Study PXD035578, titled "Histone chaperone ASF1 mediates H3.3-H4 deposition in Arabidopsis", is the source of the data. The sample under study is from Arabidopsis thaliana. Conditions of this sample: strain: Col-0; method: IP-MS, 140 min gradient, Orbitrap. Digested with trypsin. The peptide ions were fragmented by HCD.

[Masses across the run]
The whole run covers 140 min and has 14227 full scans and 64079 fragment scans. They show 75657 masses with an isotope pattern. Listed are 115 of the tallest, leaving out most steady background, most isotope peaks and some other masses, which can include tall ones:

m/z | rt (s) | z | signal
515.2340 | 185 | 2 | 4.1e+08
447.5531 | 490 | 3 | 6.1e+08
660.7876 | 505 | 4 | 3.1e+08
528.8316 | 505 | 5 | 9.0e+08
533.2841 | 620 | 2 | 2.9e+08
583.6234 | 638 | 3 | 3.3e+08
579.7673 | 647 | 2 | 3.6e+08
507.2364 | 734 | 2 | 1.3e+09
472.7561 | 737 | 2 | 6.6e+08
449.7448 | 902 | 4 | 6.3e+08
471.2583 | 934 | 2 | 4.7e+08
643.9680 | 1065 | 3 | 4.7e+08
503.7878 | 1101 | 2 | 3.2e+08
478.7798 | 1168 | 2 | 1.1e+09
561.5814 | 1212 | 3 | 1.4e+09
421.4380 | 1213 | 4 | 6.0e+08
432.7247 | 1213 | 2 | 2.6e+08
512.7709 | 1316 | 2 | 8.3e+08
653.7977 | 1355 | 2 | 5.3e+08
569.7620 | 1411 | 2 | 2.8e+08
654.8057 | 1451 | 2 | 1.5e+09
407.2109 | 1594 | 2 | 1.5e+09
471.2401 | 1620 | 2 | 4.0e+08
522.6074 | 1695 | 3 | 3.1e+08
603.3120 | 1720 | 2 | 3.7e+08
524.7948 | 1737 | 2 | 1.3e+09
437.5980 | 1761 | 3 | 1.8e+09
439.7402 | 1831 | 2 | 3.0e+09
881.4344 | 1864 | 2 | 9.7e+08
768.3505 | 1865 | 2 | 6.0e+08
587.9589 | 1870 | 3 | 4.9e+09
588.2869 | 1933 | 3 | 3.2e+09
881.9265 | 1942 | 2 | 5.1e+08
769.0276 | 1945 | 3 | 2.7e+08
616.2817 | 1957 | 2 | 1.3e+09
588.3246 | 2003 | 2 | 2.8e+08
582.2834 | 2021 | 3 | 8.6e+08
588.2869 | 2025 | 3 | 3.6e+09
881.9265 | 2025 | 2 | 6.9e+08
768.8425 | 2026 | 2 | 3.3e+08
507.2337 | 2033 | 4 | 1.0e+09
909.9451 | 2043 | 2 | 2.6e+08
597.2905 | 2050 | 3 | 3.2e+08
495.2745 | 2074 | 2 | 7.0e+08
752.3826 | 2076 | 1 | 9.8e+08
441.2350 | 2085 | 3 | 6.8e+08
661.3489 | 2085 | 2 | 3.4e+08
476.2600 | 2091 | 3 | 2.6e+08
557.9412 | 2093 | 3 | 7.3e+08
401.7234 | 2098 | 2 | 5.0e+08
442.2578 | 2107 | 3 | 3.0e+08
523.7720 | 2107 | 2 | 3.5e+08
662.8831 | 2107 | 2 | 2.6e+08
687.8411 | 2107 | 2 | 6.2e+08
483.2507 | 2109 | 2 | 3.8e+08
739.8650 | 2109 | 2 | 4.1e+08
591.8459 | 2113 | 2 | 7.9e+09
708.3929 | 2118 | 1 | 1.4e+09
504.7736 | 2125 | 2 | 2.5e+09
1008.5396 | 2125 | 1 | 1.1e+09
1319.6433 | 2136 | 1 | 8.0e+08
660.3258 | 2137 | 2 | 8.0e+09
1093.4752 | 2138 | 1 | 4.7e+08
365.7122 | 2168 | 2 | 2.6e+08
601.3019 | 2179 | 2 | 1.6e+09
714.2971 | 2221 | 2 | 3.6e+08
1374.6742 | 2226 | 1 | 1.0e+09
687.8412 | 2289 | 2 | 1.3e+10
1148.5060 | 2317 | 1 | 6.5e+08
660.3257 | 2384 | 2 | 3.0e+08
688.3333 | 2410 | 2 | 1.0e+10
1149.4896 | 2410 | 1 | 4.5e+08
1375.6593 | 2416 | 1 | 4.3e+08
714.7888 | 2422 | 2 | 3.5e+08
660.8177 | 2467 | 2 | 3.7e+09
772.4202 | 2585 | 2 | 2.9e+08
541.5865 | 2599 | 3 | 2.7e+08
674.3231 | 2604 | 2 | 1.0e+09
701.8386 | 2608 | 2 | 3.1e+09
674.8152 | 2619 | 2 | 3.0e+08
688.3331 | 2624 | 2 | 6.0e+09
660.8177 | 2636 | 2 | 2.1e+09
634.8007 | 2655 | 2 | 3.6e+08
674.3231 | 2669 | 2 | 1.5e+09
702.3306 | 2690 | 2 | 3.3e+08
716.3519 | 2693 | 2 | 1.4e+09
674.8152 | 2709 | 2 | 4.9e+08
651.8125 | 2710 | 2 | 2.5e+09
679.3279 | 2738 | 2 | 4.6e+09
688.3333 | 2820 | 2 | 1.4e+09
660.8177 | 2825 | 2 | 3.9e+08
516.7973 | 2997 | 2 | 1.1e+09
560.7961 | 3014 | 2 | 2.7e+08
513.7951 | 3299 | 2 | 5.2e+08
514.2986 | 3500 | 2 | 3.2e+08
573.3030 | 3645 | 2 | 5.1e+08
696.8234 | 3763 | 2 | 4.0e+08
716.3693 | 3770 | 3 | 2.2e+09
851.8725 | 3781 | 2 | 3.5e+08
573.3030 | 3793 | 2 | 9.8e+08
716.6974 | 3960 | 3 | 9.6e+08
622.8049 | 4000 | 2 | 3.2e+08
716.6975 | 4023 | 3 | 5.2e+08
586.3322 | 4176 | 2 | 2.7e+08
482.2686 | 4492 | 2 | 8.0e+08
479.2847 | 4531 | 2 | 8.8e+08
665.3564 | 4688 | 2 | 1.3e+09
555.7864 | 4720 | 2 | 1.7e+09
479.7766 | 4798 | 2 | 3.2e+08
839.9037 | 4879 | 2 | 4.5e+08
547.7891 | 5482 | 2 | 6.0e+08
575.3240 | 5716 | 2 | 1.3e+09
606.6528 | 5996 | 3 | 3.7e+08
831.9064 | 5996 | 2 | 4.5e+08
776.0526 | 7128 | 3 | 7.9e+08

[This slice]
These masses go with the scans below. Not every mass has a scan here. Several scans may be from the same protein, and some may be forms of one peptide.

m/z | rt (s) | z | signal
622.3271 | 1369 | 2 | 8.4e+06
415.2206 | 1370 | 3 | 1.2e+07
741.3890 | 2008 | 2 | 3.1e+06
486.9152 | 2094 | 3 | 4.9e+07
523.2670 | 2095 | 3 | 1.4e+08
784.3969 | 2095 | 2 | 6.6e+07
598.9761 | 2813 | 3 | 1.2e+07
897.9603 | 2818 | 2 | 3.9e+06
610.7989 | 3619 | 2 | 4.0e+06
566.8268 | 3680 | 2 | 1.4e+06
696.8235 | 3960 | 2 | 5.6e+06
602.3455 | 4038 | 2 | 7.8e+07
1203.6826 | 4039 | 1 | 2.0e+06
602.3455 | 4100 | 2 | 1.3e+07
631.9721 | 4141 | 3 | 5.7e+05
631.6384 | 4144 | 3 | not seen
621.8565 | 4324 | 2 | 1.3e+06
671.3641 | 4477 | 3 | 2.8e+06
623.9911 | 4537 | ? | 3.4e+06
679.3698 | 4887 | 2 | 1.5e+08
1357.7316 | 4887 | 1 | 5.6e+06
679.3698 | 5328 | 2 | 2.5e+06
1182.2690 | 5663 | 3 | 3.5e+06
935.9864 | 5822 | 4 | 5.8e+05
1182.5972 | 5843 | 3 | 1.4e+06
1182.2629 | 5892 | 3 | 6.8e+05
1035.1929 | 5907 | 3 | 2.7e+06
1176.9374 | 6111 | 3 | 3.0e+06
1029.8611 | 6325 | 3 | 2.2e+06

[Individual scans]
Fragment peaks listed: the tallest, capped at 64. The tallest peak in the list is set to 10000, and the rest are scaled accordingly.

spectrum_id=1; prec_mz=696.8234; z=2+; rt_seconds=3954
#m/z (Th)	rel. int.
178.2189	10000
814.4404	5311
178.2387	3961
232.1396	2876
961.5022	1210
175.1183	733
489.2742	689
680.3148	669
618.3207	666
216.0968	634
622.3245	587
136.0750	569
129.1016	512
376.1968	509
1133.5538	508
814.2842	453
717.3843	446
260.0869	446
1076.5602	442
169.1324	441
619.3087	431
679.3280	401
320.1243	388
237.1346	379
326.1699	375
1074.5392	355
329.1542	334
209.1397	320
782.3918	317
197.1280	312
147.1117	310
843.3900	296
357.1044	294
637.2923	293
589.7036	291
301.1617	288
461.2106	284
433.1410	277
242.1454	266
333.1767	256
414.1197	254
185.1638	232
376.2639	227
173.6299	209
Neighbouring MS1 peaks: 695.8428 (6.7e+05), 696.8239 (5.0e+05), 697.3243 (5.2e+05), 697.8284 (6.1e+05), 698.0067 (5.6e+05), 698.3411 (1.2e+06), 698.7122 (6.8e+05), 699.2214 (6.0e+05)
What each peak is:
* 175.1183 = y1
* 260.0869 = b3
* 320.1243 = GDF internal
* 326.1699 = PVE internal
* 376.1968 = y3
* 414.1197 = b5-H2O
* 489.2742 = y4
* 618.3207 = y5
* 717.3843 = y6
* 814.4404 = y7
* 961.5022 = y8
* 1133.5538 = y10
Suggested sequence: GDSGDFPVEISNR
Confidence in the match: almost certain
From: Protein HIRA (HIRA, Q9LXN4)

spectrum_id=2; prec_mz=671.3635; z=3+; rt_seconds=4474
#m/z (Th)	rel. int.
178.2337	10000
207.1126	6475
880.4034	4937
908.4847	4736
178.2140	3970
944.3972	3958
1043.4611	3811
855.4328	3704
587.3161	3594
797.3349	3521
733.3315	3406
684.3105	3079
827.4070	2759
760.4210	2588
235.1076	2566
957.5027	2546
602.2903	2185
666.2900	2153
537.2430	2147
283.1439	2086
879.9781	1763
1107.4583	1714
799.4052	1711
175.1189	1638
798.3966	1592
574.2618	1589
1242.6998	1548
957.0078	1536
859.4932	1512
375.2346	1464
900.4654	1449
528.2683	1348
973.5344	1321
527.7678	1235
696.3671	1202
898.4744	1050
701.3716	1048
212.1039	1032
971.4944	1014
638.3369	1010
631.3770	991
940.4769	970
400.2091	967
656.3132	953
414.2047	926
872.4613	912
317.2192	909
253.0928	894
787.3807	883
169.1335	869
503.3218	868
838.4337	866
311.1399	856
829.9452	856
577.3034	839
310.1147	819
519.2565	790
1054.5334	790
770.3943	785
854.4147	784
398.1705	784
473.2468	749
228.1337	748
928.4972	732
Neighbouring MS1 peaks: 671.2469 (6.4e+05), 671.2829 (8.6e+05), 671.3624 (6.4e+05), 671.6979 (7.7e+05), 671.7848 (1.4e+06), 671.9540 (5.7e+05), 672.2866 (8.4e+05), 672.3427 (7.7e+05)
What each peak is:
* 169.1335 = a2
* 317.2192 = y3
* 414.2047 = b9²⁺
* 503.3218 = y5
* 577.3034 = b12²⁺
* 631.3770 = y6
* 638.3369 = b7-NH3
* 760.4210 = y7
* 770.3943 = b8
* 799.4052 = a9
* 827.4070 = b9
* 859.4932 = y8
* 879.9781 = y17²⁺
* 908.4847 = y18²⁺
* 957.0078 = y19²⁺
* 957.5027 = y19²⁺+i
* 973.5344 = y9
* 1242.6998 = y12
Suggested sequence: VPGTSGRDGVLNVEQSVGIK
Confidence in the match: almost certain
From: Protein HIRA (HIRA, Q9LXN4)

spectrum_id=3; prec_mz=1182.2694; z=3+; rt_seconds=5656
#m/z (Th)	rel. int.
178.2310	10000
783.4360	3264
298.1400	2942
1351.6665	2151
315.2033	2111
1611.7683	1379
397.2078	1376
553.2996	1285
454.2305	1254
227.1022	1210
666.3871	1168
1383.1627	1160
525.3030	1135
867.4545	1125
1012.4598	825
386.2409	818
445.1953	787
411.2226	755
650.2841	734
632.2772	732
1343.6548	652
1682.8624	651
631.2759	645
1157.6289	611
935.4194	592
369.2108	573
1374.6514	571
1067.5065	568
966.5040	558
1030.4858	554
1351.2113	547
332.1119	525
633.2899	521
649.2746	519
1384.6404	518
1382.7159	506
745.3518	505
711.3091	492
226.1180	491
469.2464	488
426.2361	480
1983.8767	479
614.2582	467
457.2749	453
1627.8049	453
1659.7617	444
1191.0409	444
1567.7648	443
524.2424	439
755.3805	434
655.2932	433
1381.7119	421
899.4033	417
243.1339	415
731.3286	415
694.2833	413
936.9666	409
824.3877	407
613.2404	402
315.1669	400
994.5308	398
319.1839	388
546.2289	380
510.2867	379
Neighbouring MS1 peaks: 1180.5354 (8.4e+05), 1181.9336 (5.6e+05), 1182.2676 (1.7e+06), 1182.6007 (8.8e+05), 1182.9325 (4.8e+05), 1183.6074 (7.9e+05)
What each peak is:
* 315.2033 = y3
* 369.2108 = y4-NH3
* 386.2409 = y4
* 457.2749 = y5
* 783.4360 = y9
* 1157.6289 = y12
* 1374.6514 = y26-NH3²⁺
* 1381.7119 = y14
* 1382.7159 = y14+i
* 1383.1627 = y26²⁺
* 1567.7648 = y16
Suggested sequence: IIPEAVGVPQQENNIM(ox)INGESHNFLPASAAAPAK at M+1
Confidence in the match: about even
From: Protein HIRA (HIRA, Q9LXN4), if the peptide is right

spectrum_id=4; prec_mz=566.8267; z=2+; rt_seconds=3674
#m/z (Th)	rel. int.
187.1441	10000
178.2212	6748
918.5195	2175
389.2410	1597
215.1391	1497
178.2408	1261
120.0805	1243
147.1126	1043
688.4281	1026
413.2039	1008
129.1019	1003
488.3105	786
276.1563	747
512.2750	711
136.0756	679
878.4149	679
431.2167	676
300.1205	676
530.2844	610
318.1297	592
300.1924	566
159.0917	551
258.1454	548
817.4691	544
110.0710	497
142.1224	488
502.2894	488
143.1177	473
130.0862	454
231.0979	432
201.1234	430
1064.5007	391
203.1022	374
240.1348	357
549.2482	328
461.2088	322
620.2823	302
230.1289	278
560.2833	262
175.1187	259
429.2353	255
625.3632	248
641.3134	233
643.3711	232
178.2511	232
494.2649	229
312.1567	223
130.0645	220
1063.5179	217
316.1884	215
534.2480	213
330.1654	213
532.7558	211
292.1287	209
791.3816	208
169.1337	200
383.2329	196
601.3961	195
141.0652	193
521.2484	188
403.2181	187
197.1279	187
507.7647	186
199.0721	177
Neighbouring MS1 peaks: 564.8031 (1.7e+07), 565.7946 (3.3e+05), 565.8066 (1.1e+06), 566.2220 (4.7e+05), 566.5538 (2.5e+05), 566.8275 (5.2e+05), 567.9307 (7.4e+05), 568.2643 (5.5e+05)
What each peak is:
* 129.1019 = y1-H2O
* 130.0862 = y1-NH3
* 147.1126 = y1
* 187.1441 = a2
* 197.1279 = b2-H2O
* 201.1234 = SL internal
* 203.1022 = TE-CO internal
* 215.1391 = b2
* 231.0979 = TE internal
* 258.1454 = y2-H2O
* 276.1563 = y2
* 300.1205 = TES-H2O internal
* 300.1924 = SLV internal
* 312.1567 = ESL-H2O internal
* 316.1884 = b3
* 318.1297 = TES internal
* 330.1654 = ESL internal
* 389.2410 = y3
* 429.2353 = ESLV internal
* 431.2167 = ITES internal
* 488.3105 = y4
* 601.3961 = y5
* 688.4281 = y6
* 817.4691 = y7
* 918.5195 = y8
Suggested sequence: TITESLVIEK
Confidence in the match: almost certain
From: Protein HIRA (HIRA, Q9LXN4)

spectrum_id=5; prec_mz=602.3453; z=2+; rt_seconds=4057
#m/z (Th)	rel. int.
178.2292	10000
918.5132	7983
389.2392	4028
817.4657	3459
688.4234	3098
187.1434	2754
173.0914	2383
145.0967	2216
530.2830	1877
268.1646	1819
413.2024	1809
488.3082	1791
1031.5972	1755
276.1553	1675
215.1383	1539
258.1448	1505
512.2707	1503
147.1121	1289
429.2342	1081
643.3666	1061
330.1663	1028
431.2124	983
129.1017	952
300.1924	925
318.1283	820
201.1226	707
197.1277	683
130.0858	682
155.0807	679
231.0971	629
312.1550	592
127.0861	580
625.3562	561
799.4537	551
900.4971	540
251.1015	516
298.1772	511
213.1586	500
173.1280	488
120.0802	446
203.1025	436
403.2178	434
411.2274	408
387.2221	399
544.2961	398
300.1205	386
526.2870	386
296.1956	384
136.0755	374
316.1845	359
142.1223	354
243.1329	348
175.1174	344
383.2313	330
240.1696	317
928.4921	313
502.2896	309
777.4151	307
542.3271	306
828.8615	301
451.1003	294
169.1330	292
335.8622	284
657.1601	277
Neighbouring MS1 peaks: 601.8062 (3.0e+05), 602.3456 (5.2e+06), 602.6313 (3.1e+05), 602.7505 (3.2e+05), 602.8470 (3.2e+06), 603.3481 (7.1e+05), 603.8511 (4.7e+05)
Against scan 4, the neutral mass is about 71.04 Da heavier. Recurring here: that scan's y1, y2, y3, y4, y6, y7 and y8. Shifted by that mass: that scan's b3 to 387.2221 (b4 here).
What each peak is:
* 129.1017 = y1-H2O
* 130.0858 = y1-NH3
* 145.0967 = a2
* 147.1121 = y1
* 155.0807 = b2-H2O
* 173.0914 = b2
* 173.1280 = SL-CO internal
* 187.1434 = TI-CO internal
* 197.1277 = TI-H2O internal
* 201.1226 = SL internal
* 203.1025 = TE-CO internal
* 213.1586 = LV internal
* 215.1383 = TI internal
* 231.0971 = TE internal
* 243.1329 = IE internal
* 258.1448 = y2-H2O
* 268.1646 = b3-H2O
* 276.1553 = y2
* 298.1772 = TIT-H2O internal
* 300.1205 = TES-H2O internal
* 300.1924 = SLV internal
* 312.1550 = ESL-H2O internal
* 316.1845 = TIT internal
* 318.1283 = TES internal
* 330.1663 = ESL internal
* 387.2221 = b4
* 389.2392 = y3
* 429.2342 = ESLV internal
* 431.2124 = ITES internal
* 488.3082 = y4
* 688.4234 = y6
* 799.4537 = y7-H2O
* 817.4657 = y7
* 900.4971 = y8-H2O
* 918.5132 = y8
* 1031.5972 = y9
Suggested sequence: ATITESLVIEK
Confidence in the match: almost certain
From: Protein HIRA (HIRA, Q9LXN4)

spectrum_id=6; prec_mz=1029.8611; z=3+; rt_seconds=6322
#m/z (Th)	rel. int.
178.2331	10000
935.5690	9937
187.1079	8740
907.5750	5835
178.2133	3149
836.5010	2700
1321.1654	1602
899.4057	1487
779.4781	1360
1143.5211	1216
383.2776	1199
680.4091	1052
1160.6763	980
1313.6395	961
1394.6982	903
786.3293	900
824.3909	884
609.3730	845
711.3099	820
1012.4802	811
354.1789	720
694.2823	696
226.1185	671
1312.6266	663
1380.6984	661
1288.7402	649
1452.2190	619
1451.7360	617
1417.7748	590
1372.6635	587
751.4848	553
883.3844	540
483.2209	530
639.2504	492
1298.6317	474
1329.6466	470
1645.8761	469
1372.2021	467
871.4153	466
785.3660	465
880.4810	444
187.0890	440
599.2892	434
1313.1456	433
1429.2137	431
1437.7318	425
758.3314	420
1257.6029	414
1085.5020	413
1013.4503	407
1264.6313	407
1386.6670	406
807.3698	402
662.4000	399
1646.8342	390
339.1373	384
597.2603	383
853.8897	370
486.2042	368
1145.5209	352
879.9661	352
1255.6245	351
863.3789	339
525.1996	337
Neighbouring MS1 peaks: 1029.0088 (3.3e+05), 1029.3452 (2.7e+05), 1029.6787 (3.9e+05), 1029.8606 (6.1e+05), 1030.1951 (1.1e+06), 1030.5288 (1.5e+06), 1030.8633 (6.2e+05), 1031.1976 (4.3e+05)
What each peak is:
* 187.1079 = y2
* 226.1185 = PQ internal
* 354.1789 = PQQ internal
* 383.2776 = b3
* 483.2209 = PQQE internal
* 597.2603 = PQQEN internal
* 609.3730 = b5
* 662.4000 = b6-H2O
* 680.4091 = b6
* 711.3099 = PQQENN internal
* 751.4848 = a7
* 779.4781 = b7
* 836.5010 = b8
* 907.5750 = a9
* 935.5690 = b9
* 1085.5020 = y10
* 1160.6763 = b11
* 1255.6245 = b23-NH3²⁺
* 1288.7402 = b12
* 1321.1654 = b24²⁺
* 1394.6982 = b25²⁺
* 1417.7748 = b13
* 1645.8761 = b15
Suggested sequence: RIIPEAVGVPQQENNIMINGESHNFLPA
Confidence in the match: almost certain
From: Protein HIRA (HIRA, Q9LXN4)

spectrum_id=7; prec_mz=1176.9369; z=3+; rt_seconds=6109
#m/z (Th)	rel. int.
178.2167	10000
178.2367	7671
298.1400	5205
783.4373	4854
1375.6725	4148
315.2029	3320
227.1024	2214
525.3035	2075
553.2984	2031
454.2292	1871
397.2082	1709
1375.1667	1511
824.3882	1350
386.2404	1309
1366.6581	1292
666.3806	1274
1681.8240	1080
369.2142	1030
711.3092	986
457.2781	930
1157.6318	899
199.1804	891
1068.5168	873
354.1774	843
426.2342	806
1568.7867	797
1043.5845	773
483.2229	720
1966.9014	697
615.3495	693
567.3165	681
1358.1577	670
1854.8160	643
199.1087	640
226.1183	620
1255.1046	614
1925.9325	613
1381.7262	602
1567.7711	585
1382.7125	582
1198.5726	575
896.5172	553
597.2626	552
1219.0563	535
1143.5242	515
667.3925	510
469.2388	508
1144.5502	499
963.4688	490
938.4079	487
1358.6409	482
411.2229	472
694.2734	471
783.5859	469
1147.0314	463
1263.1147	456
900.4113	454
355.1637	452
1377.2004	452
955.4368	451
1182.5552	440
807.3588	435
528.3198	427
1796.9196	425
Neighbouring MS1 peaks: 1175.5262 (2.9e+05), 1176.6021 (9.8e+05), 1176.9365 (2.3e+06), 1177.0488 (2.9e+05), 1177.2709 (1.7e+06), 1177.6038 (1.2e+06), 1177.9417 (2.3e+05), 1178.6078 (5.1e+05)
What each peak is:
* 199.1804 = a2
* 298.1400 = PEA internal
* 315.2029 = y3
* 354.1774 = PQQ internal
* 369.2142 = y4-NH3
* 386.2404 = y4
* 397.2082 = PEAV internal
* 411.2229 = IPEA internal
* 454.2292 = PEAVG internal
* 457.2781 = y5
* 469.2388 = PASAAA internal
* 483.2229 = PQQE internal
* 528.3198 = y6
* 553.2984 = PEAVGV internal
* 597.2626 = PQQEN internal
* 615.3495 = y7
* 711.3092 = PQQENN internal
* 783.4373 = y9
* 896.5172 = y10
* 963.4688 = y19²⁺
* 1043.5845 = y11
* 1068.5168 = y21-NH3²⁺
* 1157.6318 = y12
* 1198.5726 = y23²⁺
* 1366.6581 = y26-NH3²⁺
* 1375.1667 = y26²⁺
* 1375.6725 = y26²⁺+i
* 1381.7262 = y14
* 1567.7711 = y16
* 1568.7867 = y16+i
* 1681.8240 = y17
* 1925.9325 = y19
Suggested sequence: IIPEAVGVPQQENNIMINGESHNFLPASAAAPAK at M+1
Confidence in the match: highly likely
From: Protein HIRA (HIRA, Q9LXN4)

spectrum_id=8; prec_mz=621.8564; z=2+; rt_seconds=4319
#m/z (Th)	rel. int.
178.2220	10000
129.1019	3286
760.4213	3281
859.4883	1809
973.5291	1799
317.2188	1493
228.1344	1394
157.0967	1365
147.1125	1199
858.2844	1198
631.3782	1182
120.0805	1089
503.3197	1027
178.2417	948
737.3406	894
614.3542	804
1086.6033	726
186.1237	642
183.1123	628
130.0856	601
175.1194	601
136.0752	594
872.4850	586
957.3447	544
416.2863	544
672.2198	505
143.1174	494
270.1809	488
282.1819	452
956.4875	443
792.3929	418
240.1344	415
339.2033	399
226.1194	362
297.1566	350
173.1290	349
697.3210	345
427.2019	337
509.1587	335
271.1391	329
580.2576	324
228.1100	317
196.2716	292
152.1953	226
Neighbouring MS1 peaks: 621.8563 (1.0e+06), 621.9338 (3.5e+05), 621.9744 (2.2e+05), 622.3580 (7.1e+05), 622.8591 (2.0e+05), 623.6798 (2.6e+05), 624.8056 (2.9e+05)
Compared with scan 2, this peptide measures about 769.37 Da lighter. Recurring here: scan 2's y3, y5, y6, y7, y8 and y9.
What each peak is:
* 129.1019 = a2
* 130.0856 = y1-NH3
* 147.1125 = y1
* 157.0967 = b2
* 228.1344 = LN internal
* 270.1809 = b3
* 317.2188 = y3
* 416.2863 = y4
* 503.3197 = y5
* 614.3542 = y6-NH3
* 631.3782 = y6
* 760.4213 = y7
* 859.4883 = y8
* 973.5291 = y9
* 1086.6033 = y10
Suggested sequence: GVLNVEQSVGIK
Confidence in the match: almost certain
From: Protein HIRA (HIRA, Q9LXN4)

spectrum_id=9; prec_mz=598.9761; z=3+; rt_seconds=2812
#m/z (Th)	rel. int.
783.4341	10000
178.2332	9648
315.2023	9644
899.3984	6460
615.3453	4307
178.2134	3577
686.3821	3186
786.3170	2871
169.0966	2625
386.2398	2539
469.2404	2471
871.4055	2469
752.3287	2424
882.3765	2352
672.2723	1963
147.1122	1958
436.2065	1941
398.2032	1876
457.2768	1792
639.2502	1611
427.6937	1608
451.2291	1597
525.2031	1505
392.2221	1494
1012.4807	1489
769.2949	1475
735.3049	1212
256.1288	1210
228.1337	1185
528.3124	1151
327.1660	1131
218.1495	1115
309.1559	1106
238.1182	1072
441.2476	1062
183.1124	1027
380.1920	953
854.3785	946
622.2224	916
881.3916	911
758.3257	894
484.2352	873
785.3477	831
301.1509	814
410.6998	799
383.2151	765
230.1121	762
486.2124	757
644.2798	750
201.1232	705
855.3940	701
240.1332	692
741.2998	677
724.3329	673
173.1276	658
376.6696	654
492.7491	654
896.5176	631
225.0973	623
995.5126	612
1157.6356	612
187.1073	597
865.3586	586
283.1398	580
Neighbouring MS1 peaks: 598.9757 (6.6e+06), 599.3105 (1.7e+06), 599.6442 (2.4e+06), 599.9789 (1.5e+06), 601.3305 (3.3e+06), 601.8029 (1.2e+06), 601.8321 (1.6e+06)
What each peak is:
* 147.1122 = y1
* 169.0966 = PA internal
* 201.1232 = y2-NH3
* 218.1495 = y2
* 225.0973 = SH internal
* 228.1337 = b2
* 230.1121 = ASA internal
* 238.1182 = PAS-H2O internal
* 240.1332 = AAP internal
* 256.1288 = PAS internal
* 301.1509 = ASAA internal
* 315.2023 = y3
* 327.1660 = PASA internal
* 376.6696 = b7²⁺
* 383.2151 = y9-H2O²⁺
* 386.2398 = y4
* 392.2221 = y9²⁺
* 398.2032 = PASAA internal
* 457.2768 = y5
* 469.2404 = PASAAA internal
* 486.2124 = SHNF internal
* 528.3124 = y6
* 615.3453 = y7
* 686.3821 = y8
* 724.3329 = a7
* 735.3049 = b7-NH3
* 752.3287 = b7
* 783.4341 = y9
* 871.4055 = a8
* 881.3916 = b8-H2O
* 882.3765 = b8-NH3
* 896.5176 = y10
* 899.3984 = b8
* 1012.4807 = b9
* 1157.6356 = y12
Suggested sequence: INGESHNFLPASAAAPAK
Confidence in the match: almost certain
From: Protein HIRA (HIRA, Q9LXN4)

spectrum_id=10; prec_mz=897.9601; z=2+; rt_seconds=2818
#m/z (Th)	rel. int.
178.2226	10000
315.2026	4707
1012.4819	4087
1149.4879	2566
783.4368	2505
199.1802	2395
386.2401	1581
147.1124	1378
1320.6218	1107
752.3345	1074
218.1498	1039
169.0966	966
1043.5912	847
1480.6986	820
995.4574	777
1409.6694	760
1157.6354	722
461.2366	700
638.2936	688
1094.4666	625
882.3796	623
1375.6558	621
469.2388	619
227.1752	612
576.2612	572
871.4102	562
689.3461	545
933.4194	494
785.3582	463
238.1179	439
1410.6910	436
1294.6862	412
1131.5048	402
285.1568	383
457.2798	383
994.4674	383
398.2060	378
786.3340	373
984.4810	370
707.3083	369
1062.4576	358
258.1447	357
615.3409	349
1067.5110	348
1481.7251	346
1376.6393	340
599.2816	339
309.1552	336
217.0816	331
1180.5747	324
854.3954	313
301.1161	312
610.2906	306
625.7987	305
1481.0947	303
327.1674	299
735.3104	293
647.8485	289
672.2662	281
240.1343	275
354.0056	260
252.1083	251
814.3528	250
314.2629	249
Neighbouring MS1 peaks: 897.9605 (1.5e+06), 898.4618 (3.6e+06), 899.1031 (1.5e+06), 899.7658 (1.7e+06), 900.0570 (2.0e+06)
Same neutral mass as scan 9, in a different charge state and at about the same time. Shared peaks include that scan's y1, y2, y3, y4, y5, y7, y9 and y12.
What each peak is:
* 147.1124 = y1
* 169.0966 = PA internal
* 217.0816 = ES internal
* 218.1498 = y2
* 240.1343 = AAP internal
* 252.1083 = HN internal
* 285.1568 = b3
* 301.1161 = NGE internal
* 315.2026 = y3
* 327.1674 = PASA internal
* 386.2401 = y4
* 398.2060 = PASAA internal
* 457.2798 = y5
* 469.2388 = PASAAA internal
* 610.2906 = a6
* 615.3409 = y7
* 625.7987 = b12-NH3²⁺
* 638.2936 = b6
* 647.8485 = y13²⁺
* 735.3104 = b7-NH3
* 752.3345 = b7
* 783.4368 = y9
* 882.3796 = b8-NH3
* 994.4674 = b9-H2O
* 995.4574 = b9-NH3
* 1012.4819 = b9
* 1043.5912 = y11
* 1157.6354 = y12
* 1180.5747 = b11
* 1294.6862 = y13
* 1320.6218 = b13-H2O
* 1409.6694 = b14
* 1480.6986 = b15
Suggested sequence: INGESHNFLPASAAAPAK
Confidence in the match: almost certain
From: Protein HIRA (HIRA, Q9LXN4)

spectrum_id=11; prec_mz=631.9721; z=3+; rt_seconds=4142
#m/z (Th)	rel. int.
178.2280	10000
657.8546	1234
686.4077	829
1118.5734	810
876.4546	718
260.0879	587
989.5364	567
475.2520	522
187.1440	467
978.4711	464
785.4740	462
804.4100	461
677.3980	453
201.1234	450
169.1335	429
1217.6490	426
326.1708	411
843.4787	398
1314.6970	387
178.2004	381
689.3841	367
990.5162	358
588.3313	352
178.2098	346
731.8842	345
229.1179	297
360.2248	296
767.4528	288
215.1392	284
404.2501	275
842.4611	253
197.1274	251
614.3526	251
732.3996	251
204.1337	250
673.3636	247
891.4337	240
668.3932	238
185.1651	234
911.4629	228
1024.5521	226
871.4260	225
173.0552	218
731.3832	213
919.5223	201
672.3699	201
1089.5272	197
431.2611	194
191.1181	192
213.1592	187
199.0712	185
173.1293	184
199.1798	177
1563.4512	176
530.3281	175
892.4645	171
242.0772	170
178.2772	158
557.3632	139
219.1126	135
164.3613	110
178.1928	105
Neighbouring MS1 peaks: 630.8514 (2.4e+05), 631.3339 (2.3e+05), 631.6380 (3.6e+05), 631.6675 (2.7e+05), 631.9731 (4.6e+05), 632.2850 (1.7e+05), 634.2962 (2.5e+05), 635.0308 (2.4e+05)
What each peak is:
* 173.0552 = b2
* 204.1337 = y2
* 242.0772 = b3-H2O
* 260.0879 = b3
* 404.2501 = y4
* 657.8546 = y12²⁺
* 731.3832 = y13²⁺
* 731.8842 = y13²⁺+i
* 876.4546 = y8
* 989.5364 = y9
* 1118.5734 = y10
* 1217.6490 = y11
* 1314.6970 = y12
Suggested sequence: GDSGDFPVEISNRDLSGK at M+1
Confidence in the match: almost certain
From: Protein HIRA (HIRA, Q9LXN4)

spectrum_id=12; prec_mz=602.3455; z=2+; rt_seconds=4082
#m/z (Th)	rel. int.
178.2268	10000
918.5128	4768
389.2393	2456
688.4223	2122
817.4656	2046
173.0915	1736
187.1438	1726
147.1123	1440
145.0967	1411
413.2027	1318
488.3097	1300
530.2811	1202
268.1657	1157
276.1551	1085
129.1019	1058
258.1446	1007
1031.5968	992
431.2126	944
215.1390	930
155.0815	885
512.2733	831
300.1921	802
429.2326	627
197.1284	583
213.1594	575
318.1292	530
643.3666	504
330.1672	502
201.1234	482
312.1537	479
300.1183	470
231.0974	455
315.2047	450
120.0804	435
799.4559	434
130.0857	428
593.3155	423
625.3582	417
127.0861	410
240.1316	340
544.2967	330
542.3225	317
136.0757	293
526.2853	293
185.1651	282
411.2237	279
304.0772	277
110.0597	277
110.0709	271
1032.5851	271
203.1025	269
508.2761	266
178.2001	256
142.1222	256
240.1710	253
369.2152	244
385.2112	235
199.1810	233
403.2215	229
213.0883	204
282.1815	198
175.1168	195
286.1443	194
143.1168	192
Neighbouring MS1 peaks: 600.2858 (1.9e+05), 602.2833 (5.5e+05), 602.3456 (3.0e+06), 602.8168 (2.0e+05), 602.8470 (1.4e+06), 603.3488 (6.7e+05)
Same precursor as scan 5 and at about the same time. Shared peaks include scan 5's y1, y2, y3, y4, y6, y7, y8 and y9.
What each peak is:
* 129.1019 = y1-H2O
* 130.0857 = y1-NH3
* 145.0967 = a2
* 147.1123 = y1
* 155.0815 = b2-H2O
* 173.0915 = b2
* 185.1651 = LV-CO internal
* 187.1438 = TI-CO internal
* 197.1284 = TI-H2O internal
* 201.1234 = SL internal
* 203.1025 = TE-CO internal
* 213.0883 = TE-H2O internal
* 213.1594 = LV internal
* 215.1390 = TI internal
* 231.0974 = TE internal
* 258.1446 = y2-H2O
* 268.1657 = b3-H2O
* 276.1551 = y2
* 282.1815 = SLV-H2O internal
* 300.1183 = TES-H2O internal
* 300.1921 = SLV internal
* 312.1537 = ESL-H2O internal
* 318.1292 = TES internal
* 330.1672 = ESL internal
* 369.2152 = b4-H2O
* 389.2393 = y3
* 429.2326 = ESLV internal
* 431.2126 = ITES internal
* 488.3097 = y4
* 688.4223 = y6
* 799.4559 = y7-H2O
* 817.4656 = y7
* 918.5128 = y8
* 1031.5968 = y9
Suggested sequence: ATITESLVIEK
Confidence in the match: almost certain
From: Protein HIRA (HIRA, Q9LXN4)

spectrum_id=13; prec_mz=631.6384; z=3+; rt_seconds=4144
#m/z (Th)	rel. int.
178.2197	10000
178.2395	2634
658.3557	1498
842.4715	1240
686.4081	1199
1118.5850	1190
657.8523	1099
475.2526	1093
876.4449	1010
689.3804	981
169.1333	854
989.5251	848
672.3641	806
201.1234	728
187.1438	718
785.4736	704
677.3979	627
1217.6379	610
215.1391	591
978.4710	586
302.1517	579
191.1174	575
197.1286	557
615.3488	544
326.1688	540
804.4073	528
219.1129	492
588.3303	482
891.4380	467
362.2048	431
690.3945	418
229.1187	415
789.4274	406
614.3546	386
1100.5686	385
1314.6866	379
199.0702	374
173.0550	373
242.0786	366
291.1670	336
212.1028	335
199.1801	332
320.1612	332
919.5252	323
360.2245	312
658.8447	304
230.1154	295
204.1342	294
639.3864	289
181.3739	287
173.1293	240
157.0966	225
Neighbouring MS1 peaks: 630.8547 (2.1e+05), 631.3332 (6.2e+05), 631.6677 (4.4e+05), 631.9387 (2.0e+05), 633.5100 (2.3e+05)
Against scan 1, this peptide measures about 500.26 Da heavier. Moved by the same mass: that scan's y3 to 876.4449 (y8 here), y4 to 989.5251 (y9 here), y5 to 1118.5850 (y10 here), y6 to 1217.6379 (y11 here), y7 to 1314.6866 (y12 here).
What each peak is:
* 173.0550 = b2
* 204.1342 = y2
* 242.0786 = b3-H2O
* 291.1670 = y3
* 326.1688 = PVE internal
* 657.8523 = y12²⁺
* 658.3557 = y6-NH3
* 789.4274 = y7
* 876.4449 = y8
* 989.5251 = y9
* 1100.5686 = y10-H2O
* 1118.5850 = y10
* 1217.6379 = y11
* 1314.6866 = y12
Suggested sequence: GDSGDFPVEISNRDLSGK
Confidence in the match: almost certain
From: Protein HIRA (HIRA, Q9LXN4)
Apparently also in the isolation window: KTITLEVESSDTIDNVK, 3+, precursor 631.33. Ions: y3 360.2245, y4 475.2526, y5 588.3303, b6 686.4081, y6 689.3804, b7 785.4736, y7 804.4073, y8 891.4380, y9 978.4710

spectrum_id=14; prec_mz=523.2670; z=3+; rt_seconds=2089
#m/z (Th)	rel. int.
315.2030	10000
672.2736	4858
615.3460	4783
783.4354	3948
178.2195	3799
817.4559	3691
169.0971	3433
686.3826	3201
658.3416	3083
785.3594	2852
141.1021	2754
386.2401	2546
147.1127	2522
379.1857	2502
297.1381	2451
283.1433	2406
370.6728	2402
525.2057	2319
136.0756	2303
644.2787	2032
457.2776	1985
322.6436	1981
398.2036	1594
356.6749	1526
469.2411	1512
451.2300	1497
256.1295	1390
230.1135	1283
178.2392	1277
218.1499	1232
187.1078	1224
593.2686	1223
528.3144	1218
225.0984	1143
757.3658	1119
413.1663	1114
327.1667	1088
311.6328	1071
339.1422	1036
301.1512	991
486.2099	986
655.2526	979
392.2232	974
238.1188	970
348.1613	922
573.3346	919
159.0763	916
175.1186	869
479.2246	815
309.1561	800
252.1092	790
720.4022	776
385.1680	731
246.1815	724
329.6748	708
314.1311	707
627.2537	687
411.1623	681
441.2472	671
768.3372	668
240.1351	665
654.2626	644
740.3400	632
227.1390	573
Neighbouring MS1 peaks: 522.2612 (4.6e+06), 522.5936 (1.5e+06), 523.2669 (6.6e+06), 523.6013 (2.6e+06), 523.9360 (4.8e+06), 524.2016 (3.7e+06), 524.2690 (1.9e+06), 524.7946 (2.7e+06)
Relative to scan 10, the neutral mass is about 227.13 Da lighter. Recurring here: that scan's y1, y2, y3, y4, y5, y7 and y9. Shifted by that mass: that scan's b6 to 411.1623 (b4 here), b7 to 525.2057 (b5 here), b9 to 785.3594 (b7 here).
What each peak is:
* 141.1021 = PA-CO internal
* 147.1127 = y1
* 159.0763 = a2
* 169.0971 = PA internal
* 218.1499 = y2
* 225.0984 = SH internal
* 230.1135 = ASA internal
* 238.1188 = PAS-H2O internal
* 240.1351 = AAP internal
* 252.1092 = HN internal
* 256.1295 = PAS internal
* 301.1512 = ASAA internal
* 315.2030 = y3
* 327.1667 = PASA internal
* 339.1422 = SHN internal
* 386.2401 = y4
* 392.2232 = y9²⁺
* 398.2036 = PASAA internal
* 411.1623 = b4
* 457.2776 = y5
* 469.2411 = PASAAA internal
* 486.2099 = SHNF internal
* 525.2057 = b5
* 528.3144 = y6
* 615.3460 = y7
* 644.2787 = a6
* 654.2626 = b6-H2O
* 655.2526 = b6-NH3
* 672.2736 = b6
* 686.3826 = y8
* 757.3658 = a7
* 768.3372 = b7-NH3
* 783.4354 = y9
* 785.3594 = b7
Suggested sequence: GESHNFLPASAAAPAK
Confidence in the match: almost certain
From: Protein HIRA (HIRA, Q9LXN4)

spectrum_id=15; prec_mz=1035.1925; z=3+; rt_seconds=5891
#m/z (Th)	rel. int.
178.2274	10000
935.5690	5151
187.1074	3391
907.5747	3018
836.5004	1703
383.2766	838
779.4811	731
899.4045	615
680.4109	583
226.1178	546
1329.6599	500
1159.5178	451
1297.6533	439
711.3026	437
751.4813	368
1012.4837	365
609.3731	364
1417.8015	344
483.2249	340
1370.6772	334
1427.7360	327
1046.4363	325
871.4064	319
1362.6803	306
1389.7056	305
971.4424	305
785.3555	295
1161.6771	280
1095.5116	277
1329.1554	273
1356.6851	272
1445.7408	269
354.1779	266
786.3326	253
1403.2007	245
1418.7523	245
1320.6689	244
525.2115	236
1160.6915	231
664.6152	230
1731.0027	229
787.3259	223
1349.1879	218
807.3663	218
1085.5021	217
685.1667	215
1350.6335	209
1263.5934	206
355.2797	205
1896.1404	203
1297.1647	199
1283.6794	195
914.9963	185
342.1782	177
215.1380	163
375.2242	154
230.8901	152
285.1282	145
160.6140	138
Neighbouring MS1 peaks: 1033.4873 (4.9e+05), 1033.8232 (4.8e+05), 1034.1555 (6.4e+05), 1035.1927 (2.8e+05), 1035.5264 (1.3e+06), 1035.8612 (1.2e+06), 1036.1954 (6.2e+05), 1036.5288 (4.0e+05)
Against scan 6, the neutral mass is about 15.99 Da heavier. The peaks in common include that scan's b6, b7, b8, b9, b11, b13, y2 and y10. Moved by the same mass, divided by the ion's charge: scan 6's b24²⁺ to 1329.1554.
What each peak is:
* 187.1074 = y2
* 342.1782 = NNI internal
* 354.1779 = PQQ internal
* 355.2797 = a3
* 383.2766 = b3
* 609.3731 = b5
* 680.4109 = b6
* 711.3026 = PQQENN internal
* 751.4813 = a7
* 779.4811 = b7
* 836.5004 = b8
* 899.4045 = y16-H2O²⁺
* 907.5747 = a9
* 935.5690 = b9
* 1085.5021 = y10
* 1160.6915 = b11
* 1329.1554 = b24²⁺
* 1329.6599 = b24²⁺+i
* 1417.8015 = b13
Suggested sequence: RIIPEAVGVPQQENNIM(ox)INGESHNFLPA
Confidence in the match: highly likely
From: Protein HIRA (HIRA, Q9LXN4)

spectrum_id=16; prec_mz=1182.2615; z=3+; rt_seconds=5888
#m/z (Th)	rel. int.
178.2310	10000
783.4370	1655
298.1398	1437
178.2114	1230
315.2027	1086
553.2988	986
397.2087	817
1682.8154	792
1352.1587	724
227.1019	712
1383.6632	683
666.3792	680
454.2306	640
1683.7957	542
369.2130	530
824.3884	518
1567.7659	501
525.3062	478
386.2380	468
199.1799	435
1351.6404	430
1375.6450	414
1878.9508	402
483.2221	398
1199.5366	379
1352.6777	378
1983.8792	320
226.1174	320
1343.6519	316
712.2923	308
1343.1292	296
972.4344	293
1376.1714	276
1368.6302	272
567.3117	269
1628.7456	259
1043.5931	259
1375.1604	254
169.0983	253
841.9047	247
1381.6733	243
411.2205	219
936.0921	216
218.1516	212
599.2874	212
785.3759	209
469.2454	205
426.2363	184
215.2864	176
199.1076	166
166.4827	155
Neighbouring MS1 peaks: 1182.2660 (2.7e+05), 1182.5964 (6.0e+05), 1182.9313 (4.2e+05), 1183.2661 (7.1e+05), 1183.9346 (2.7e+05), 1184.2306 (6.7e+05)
Relative to scan 9, the neutral mass is about 1749.86 Da heavier. The peaks in common include that scan's y2, y3, y4 and y9.
What each peak is:
* 199.1799 = a2
* 218.1516 = y2
* 298.1398 = PEA internal
* 315.2027 = y3
* 369.2130 = y4-NH3
* 386.2380 = y4
* 397.2087 = PEAV internal
* 454.2306 = PEAVG internal
* 483.2221 = PQQE internal
* 553.2988 = PEAVGV internal
* 783.4370 = y9
* 841.9047 = y17²⁺
* 1043.5931 = y11
* 1375.1604 = y26-NH3²⁺
* 1381.6733 = b25²⁺
* 1383.6632 = y26²⁺
* 1567.7659 = y16
* 1682.8154 = y17
Suggested sequence: IIPEAVGVPQQENNIM(ox)IN(deam)GESHNFLPASAAAPAK
Confidence in the match: about even
From: Protein HIRA (HIRA, Q9LXN4), if the peptide is right

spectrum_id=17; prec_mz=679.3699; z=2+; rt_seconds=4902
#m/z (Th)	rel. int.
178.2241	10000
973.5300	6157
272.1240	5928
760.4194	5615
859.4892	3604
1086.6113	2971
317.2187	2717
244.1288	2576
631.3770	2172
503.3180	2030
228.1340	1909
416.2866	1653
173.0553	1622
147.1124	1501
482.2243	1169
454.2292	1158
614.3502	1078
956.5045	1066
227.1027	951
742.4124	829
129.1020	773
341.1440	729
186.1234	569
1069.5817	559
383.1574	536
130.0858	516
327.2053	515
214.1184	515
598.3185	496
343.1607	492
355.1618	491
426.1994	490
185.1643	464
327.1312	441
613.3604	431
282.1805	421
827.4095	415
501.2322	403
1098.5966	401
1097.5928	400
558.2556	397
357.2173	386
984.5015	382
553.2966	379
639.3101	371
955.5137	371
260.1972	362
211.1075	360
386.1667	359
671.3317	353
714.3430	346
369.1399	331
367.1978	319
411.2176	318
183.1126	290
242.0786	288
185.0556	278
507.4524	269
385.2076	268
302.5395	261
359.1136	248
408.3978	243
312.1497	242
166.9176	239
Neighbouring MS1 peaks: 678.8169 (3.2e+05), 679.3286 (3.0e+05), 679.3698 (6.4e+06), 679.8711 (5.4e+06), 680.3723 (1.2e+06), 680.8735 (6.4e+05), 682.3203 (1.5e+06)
Against scan 8, the neutral mass is about 115.03 Da heavier. Shared peaks include that scan's y3, y4, y5, y6, y7, y8, y9 and y10. Shifted by that mass: that scan's b2 to 272.1240 (b3 here), b3 to 385.2076 (b4 here).
What each peak is:
* 129.1020 = y1-H2O
* 130.0858 = y1-NH3
* 147.1124 = y1
* 173.0553 = b2
* 186.1234 = NV-CO internal
* 214.1184 = NV internal
* 228.1340 = LN internal
* 244.1288 = a3
* 260.1972 = y2
* 272.1240 = b3
* 317.2187 = y3
* 327.2053 = VLN internal
* 343.1607 = NVE internal
* 367.1978 = b4-H2O
* 385.2076 = b4
* 416.2866 = y4
* 482.2243 = b5-NH3
* 503.3180 = y5
* 598.3185 = b6
* 613.3604 = y6-H2O
* 614.3502 = y6-NH3
* 631.3770 = y6
* 742.4124 = y7-H2O
* 760.4194 = y7
* 859.4892 = y8
* 955.5137 = y9-H2O
* 956.5045 = y9-NH3
* 973.5300 = y9
* 1069.5817 = y10-NH3
* 1086.6113 = y10
Suggested sequence: DGVLNVEQSVGIK
Confidence in the match: almost certain
From: Protein HIRA (HIRA, Q9LXN4)

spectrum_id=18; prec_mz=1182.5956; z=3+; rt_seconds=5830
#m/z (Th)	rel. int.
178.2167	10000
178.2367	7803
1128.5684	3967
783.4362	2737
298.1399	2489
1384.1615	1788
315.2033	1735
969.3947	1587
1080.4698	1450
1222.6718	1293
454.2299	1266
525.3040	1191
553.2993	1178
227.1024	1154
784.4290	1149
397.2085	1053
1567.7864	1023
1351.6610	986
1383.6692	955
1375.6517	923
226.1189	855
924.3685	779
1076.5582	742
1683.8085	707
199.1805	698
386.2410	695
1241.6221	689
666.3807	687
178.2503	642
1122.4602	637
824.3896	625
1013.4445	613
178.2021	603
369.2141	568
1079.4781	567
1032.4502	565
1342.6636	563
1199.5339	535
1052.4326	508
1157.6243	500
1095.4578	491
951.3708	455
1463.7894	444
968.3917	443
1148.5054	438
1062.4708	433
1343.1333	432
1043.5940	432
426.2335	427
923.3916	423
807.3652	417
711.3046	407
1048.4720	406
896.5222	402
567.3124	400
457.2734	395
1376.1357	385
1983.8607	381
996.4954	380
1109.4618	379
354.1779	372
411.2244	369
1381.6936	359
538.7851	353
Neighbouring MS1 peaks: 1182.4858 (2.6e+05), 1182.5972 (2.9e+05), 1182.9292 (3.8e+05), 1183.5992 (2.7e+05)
What each peak is:
* 199.1805 = a2
* 315.2033 = y3
* 369.2141 = y4-NH3
* 386.2410 = y4
* 457.2734 = y5
* 783.4362 = y9
* 896.5222 = y10
* 1043.5940 = y11
* 1157.6243 = y12
* 1351.6610 = y26-CH4SO²⁺
* 1381.6936 = b25²⁺
* 1383.6692 = y26²⁺
* 1384.1615 = y26²⁺+i
* 1567.7864 = y16
Suggested sequence: IIPEAVGVPQQENNIM(ox)IN(deam)GESHNFLPASAAAPAK at M+1
Confidence in the match: about even
Next best: IIPEAVGVPQQEN(deam)NIM(ox)INGESHNFLPASAAAPAK at M+1 (less likely); IIPEAVGVPQQENN(deam)IM(ox)INGESHNFLPASAAAPAK at M+1 (less likely); IIPEAVGVPQQ(deam)ENNIM(ox)INGESHNFLPASAAAPAK at M+1 (less likely)
From: Protein HIRA (HIRA, Q9LXN4)

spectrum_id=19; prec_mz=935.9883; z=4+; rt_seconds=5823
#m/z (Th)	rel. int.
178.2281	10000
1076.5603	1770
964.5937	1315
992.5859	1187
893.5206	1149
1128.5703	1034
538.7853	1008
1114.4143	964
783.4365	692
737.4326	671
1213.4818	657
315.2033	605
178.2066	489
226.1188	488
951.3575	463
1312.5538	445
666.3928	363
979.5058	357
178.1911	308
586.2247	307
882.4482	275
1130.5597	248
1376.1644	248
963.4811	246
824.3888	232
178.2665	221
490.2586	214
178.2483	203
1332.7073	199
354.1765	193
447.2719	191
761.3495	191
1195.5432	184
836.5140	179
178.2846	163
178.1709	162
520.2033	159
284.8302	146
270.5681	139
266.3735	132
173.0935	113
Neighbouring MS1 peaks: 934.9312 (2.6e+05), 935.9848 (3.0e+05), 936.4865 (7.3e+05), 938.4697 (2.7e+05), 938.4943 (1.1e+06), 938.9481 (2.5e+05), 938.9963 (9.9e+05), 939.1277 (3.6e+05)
What each peak is:
* 315.2033 = y3
* 666.3928 = b5
* 737.4326 = b6
* 783.4365 = y9
* 893.5206 = b8
* 963.4811 = y19²⁺
* 964.5937 = a9
* 992.5859 = b9
Suggested sequence: (cam)-RIIPEAVGVPQQENNIMINGESHNFLPASAAAPAK
Confidence in the match: less likely
From: Protein HIRA (HIRA, Q9LXN4), if the peptide is right

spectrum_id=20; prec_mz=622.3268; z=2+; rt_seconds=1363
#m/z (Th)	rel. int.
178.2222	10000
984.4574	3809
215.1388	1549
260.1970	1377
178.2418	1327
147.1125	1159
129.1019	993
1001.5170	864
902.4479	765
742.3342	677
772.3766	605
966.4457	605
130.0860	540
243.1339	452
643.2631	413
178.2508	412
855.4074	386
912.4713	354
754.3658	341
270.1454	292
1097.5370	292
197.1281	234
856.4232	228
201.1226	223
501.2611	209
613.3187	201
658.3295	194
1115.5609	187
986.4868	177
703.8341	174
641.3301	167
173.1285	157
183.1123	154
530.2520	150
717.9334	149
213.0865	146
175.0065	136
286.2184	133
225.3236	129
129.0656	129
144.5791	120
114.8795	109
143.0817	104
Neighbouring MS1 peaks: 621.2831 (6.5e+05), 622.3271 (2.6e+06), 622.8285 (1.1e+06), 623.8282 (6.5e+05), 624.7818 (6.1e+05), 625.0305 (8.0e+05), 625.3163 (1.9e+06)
What each peak is:
* 129.1019 = y1-H2O
* 130.0860 = y1-NH3
* 147.1125 = y1
* 213.0865 = PD internal
* 215.1388 = a2
* 243.1339 = b2
* 260.1970 = y2
* 501.2611 = y8²⁺
* 530.2520 = VC(cam)RN internal
* 613.3187 = parent-H2O²⁺
* 658.3295 = b5
* 754.3658 = b6-H2O
* 772.3766 = b6
* 902.4479 = y7
* 966.4457 = b8-H2O
* 984.4574 = b8
* 1001.5170 = y8
* 1097.5370 = b9
Suggested sequence: EIVC(cam)RNPDLK
Confidence in the match: almost certain
From: Protein HIRA (HIRA, Q9LXN4)

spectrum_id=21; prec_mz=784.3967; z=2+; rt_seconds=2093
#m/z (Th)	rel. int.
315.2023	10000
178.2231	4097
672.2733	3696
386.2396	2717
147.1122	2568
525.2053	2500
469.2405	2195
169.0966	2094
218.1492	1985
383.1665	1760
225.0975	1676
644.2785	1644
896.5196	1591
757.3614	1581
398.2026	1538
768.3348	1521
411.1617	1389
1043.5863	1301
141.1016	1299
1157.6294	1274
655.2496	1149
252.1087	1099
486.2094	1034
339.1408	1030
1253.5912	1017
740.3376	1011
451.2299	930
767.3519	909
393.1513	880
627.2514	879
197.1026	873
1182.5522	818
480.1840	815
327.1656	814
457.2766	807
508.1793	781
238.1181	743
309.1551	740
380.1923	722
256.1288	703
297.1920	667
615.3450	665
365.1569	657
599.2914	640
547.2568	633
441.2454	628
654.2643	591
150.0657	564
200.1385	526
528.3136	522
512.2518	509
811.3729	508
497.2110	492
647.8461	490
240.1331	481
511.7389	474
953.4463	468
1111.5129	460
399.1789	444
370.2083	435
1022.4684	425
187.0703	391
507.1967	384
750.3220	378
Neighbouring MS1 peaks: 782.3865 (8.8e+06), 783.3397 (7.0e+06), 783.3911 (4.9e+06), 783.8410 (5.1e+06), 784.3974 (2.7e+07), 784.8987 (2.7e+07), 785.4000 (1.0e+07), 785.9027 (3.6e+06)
Same neutral mass as scan 14, at another charge and at about the same time. Shared peaks include that scan's b6, y1, y2, y3, y4, y5, y6 and y7.
What each peak is:
* 141.1016 = PA-CO internal
* 147.1122 = y1
* 169.0966 = PA internal
* 187.0703 = b2
* 197.1026 = SH-CO internal
* 200.1385 = y2-H2O
* 218.1492 = y2
* 225.0975 = SH internal
* 238.1181 = PAS-H2O internal
* 240.1331 = AAP internal
* 252.1087 = HN internal
* 256.1288 = PAS internal
* 297.1920 = y3-H2O
* 315.2023 = y3
* 327.1656 = PASA internal
* 339.1408 = SHN internal
* 383.1665 = a4
* 386.2396 = y4
* 393.1513 = b4-H2O
* 398.2026 = PASAA internal
* 399.1789 = HNF internal
* 411.1617 = b4
* 457.2766 = y5
* 469.2405 = PASAAA internal
* 486.2094 = SHNF internal
* 497.2110 = a5
* 507.1967 = b5-H2O
* 508.1793 = b5-NH3
* 511.7389 = b10-H2O²⁺
* 525.2053 = b5
* 528.3136 = y6
* 547.2568 = b11-H2O²⁺
* 615.3450 = y7
* 644.2785 = a6
* 647.8461 = y13²⁺
* 654.2643 = b6-H2O
* 655.2496 = b6-NH3
* 672.2733 = b6
* 767.3519 = b7-H2O
* 768.3348 = b7-NH3
* 896.5196 = y10
* 953.4463 = b9
* 1022.4684 = b10-H2O
* 1043.5863 = y11
* 1111.5129 = b11
* 1157.6294 = y12
* 1182.5522 = b12
* 1253.5912 = b13
Suggested sequence: GESHNFLPASAAAPAK
Confidence in the match: almost certain
From: Protein HIRA (HIRA, Q9LXN4)

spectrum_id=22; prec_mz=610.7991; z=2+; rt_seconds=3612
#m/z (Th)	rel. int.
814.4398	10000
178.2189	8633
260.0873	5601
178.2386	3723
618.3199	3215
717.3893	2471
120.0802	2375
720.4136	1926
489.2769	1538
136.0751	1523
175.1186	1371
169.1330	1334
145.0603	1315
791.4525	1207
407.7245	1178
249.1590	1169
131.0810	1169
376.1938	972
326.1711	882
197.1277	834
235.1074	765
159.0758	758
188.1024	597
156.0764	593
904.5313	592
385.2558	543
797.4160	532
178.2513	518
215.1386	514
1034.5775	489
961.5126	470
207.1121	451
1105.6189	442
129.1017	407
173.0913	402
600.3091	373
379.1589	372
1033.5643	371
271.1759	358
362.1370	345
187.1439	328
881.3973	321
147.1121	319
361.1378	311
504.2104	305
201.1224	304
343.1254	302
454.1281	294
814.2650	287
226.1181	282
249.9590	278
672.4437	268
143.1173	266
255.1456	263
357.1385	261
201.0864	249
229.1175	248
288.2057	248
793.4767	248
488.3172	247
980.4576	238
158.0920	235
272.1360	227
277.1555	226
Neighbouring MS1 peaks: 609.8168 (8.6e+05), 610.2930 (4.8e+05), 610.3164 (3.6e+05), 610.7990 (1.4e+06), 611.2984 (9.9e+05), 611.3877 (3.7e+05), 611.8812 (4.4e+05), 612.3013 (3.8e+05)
Relative to scan 1, the neutral mass is about 172.05 Da lighter. Shared peaks include scan 1's y1, y3, y4, y5, y6, y7 and y8.
What each peak is:
* 120.0802 = imm F
* 145.0603 = b2
* 158.0920 = y1-NH3
* 169.1330 = PV-CO internal
* 175.1186 = y1
* 197.1277 = PV internal
* 201.1224 = IS internal
* 229.1175 = VE internal
* 260.0873 = b3
* 272.1360 = y2-NH3
* 326.1711 = PVE internal
* 376.1938 = y3
* 407.7245 = y7²⁺
* 489.2769 = y4
* 504.2104 = b5
* 600.3091 = y5-H2O
* 618.3199 = y5
* 717.3893 = y6
* 797.4160 = y7-NH3
* 814.4398 = y7
* 961.5126 = y8
Suggested sequence: SGDFPVEISNR
Confidence in the match: almost certain
From: Protein HIRA (HIRA, Q9LXN4)

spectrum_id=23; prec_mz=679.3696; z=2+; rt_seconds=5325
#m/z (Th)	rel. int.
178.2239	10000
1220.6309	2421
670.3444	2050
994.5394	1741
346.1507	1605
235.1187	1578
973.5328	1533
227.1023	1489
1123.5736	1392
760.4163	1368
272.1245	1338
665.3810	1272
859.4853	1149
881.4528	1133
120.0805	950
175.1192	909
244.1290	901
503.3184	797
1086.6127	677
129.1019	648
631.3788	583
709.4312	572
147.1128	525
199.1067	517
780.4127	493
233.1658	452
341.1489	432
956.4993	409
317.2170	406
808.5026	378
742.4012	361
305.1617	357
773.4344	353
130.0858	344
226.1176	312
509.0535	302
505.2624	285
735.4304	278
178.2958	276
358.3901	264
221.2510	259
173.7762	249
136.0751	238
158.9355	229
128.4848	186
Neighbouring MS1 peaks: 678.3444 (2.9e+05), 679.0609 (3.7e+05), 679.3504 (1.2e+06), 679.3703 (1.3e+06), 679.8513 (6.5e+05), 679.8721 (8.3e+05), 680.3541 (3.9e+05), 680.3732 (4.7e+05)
The same precursor as scan 17, but 7 min later. The peaks in common include that scan's y1, y3, y5, y6, y7, y8, y9 and y10.
What each peak is:
* 129.1019 = y1-H2O
* 130.0858 = y1-NH3
* 147.1128 = y1
* 244.1290 = a3
* 272.1245 = b3
* 317.2170 = y3
* 503.3184 = y5
* 631.3788 = y6
* 742.4012 = y7-H2O
* 760.4163 = y7
* 859.4853 = y8
* 956.4993 = y9-NH3
* 973.5328 = y9
* 1086.6127 = y10
Suggested sequence: DGVLNVEQSVGIK
Confidence in the match: almost certain
From: Protein HIRA (HIRA, Q9LXN4)

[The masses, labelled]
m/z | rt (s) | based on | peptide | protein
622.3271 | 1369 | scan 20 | EIVC(cam)RNPDLK | HIRA
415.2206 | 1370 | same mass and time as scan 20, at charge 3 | EIVC(cam)RNPDLK | HIRA
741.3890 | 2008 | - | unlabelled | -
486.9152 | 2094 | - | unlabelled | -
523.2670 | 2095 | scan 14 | GESHNFLPASAAAPAK | HIRA
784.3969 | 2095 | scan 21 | GESHNFLPASAAAPAK | HIRA
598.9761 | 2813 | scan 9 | INGESHNFLPASAAAPAK | HIRA
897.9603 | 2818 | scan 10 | INGESHNFLPASAAAPAK | HIRA
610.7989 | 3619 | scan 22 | SGDFPVEISNR | HIRA
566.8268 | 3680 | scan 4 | TITESLVIEK | HIRA
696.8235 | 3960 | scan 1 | GDSGDFPVEISNR | HIRA
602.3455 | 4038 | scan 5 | ATITESLVIEK | HIRA
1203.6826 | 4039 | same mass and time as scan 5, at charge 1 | ATITESLVIEK | HIRA
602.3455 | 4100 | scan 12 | ATITESLVIEK | HIRA
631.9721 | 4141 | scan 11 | GDSGDFPVEISNRDLSGK at M+1 | HIRA
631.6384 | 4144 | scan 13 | GDSGDFPVEISNRDLSGK | HIRA
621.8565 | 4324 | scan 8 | GVLNVEQSVGIK | HIRA
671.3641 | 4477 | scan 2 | VPGTSGRDGVLNVEQSVGIK | HIRA
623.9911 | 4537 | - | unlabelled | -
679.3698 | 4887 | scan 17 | DGVLNVEQSVGIK | HIRA
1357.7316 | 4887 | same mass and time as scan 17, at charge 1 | DGVLNVEQSVGIK | HIRA
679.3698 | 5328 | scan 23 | DGVLNVEQSVGIK | HIRA
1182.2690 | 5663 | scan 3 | IIPEAVGVPQQENNIM(ox)INGESHNFLPASAAAPAK at M+1 (uncertain) | HIRA, if the peptide is right
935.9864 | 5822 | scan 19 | (cam)-RIIPEAVGVPQQENNIMINGESHNFLPASAAAPAK (only a guess) | HIRA, if the peptide is right
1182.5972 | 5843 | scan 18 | IIPEAVGVPQQENNIM(ox)IN(deam)GESHNFLPASAAAPAK at M+1 (uncertain) | HIRA
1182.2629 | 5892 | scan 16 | IIPEAVGVPQQENNIM(ox)IN(deam)GESHNFLPASAAAPAK (uncertain) | HIRA, if the peptide is right
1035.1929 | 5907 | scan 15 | RIIPEAVGVPQQENNIM(ox)INGESHNFLPA | HIRA
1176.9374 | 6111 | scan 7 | IIPEAVGVPQQENNIMINGESHNFLPASAAAPAK at M+1 | HIRA
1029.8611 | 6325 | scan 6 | RIIPEAVGVPQQENNIMINGESHNFLPA | HIRA

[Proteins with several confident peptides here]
- Scans 1, 2, 4, 5, 6, 7, 8, 9, 10, 11, 12, 13, 14, 15, 17, 18, 20, 21, 22 and 23: 13 peptides of Protein HIRA (HIRA, Q9LXN4). These scans cover residues 486-548 and 557-587 of its 1024 residues. Scans 3, 16 and 19 may belong here too.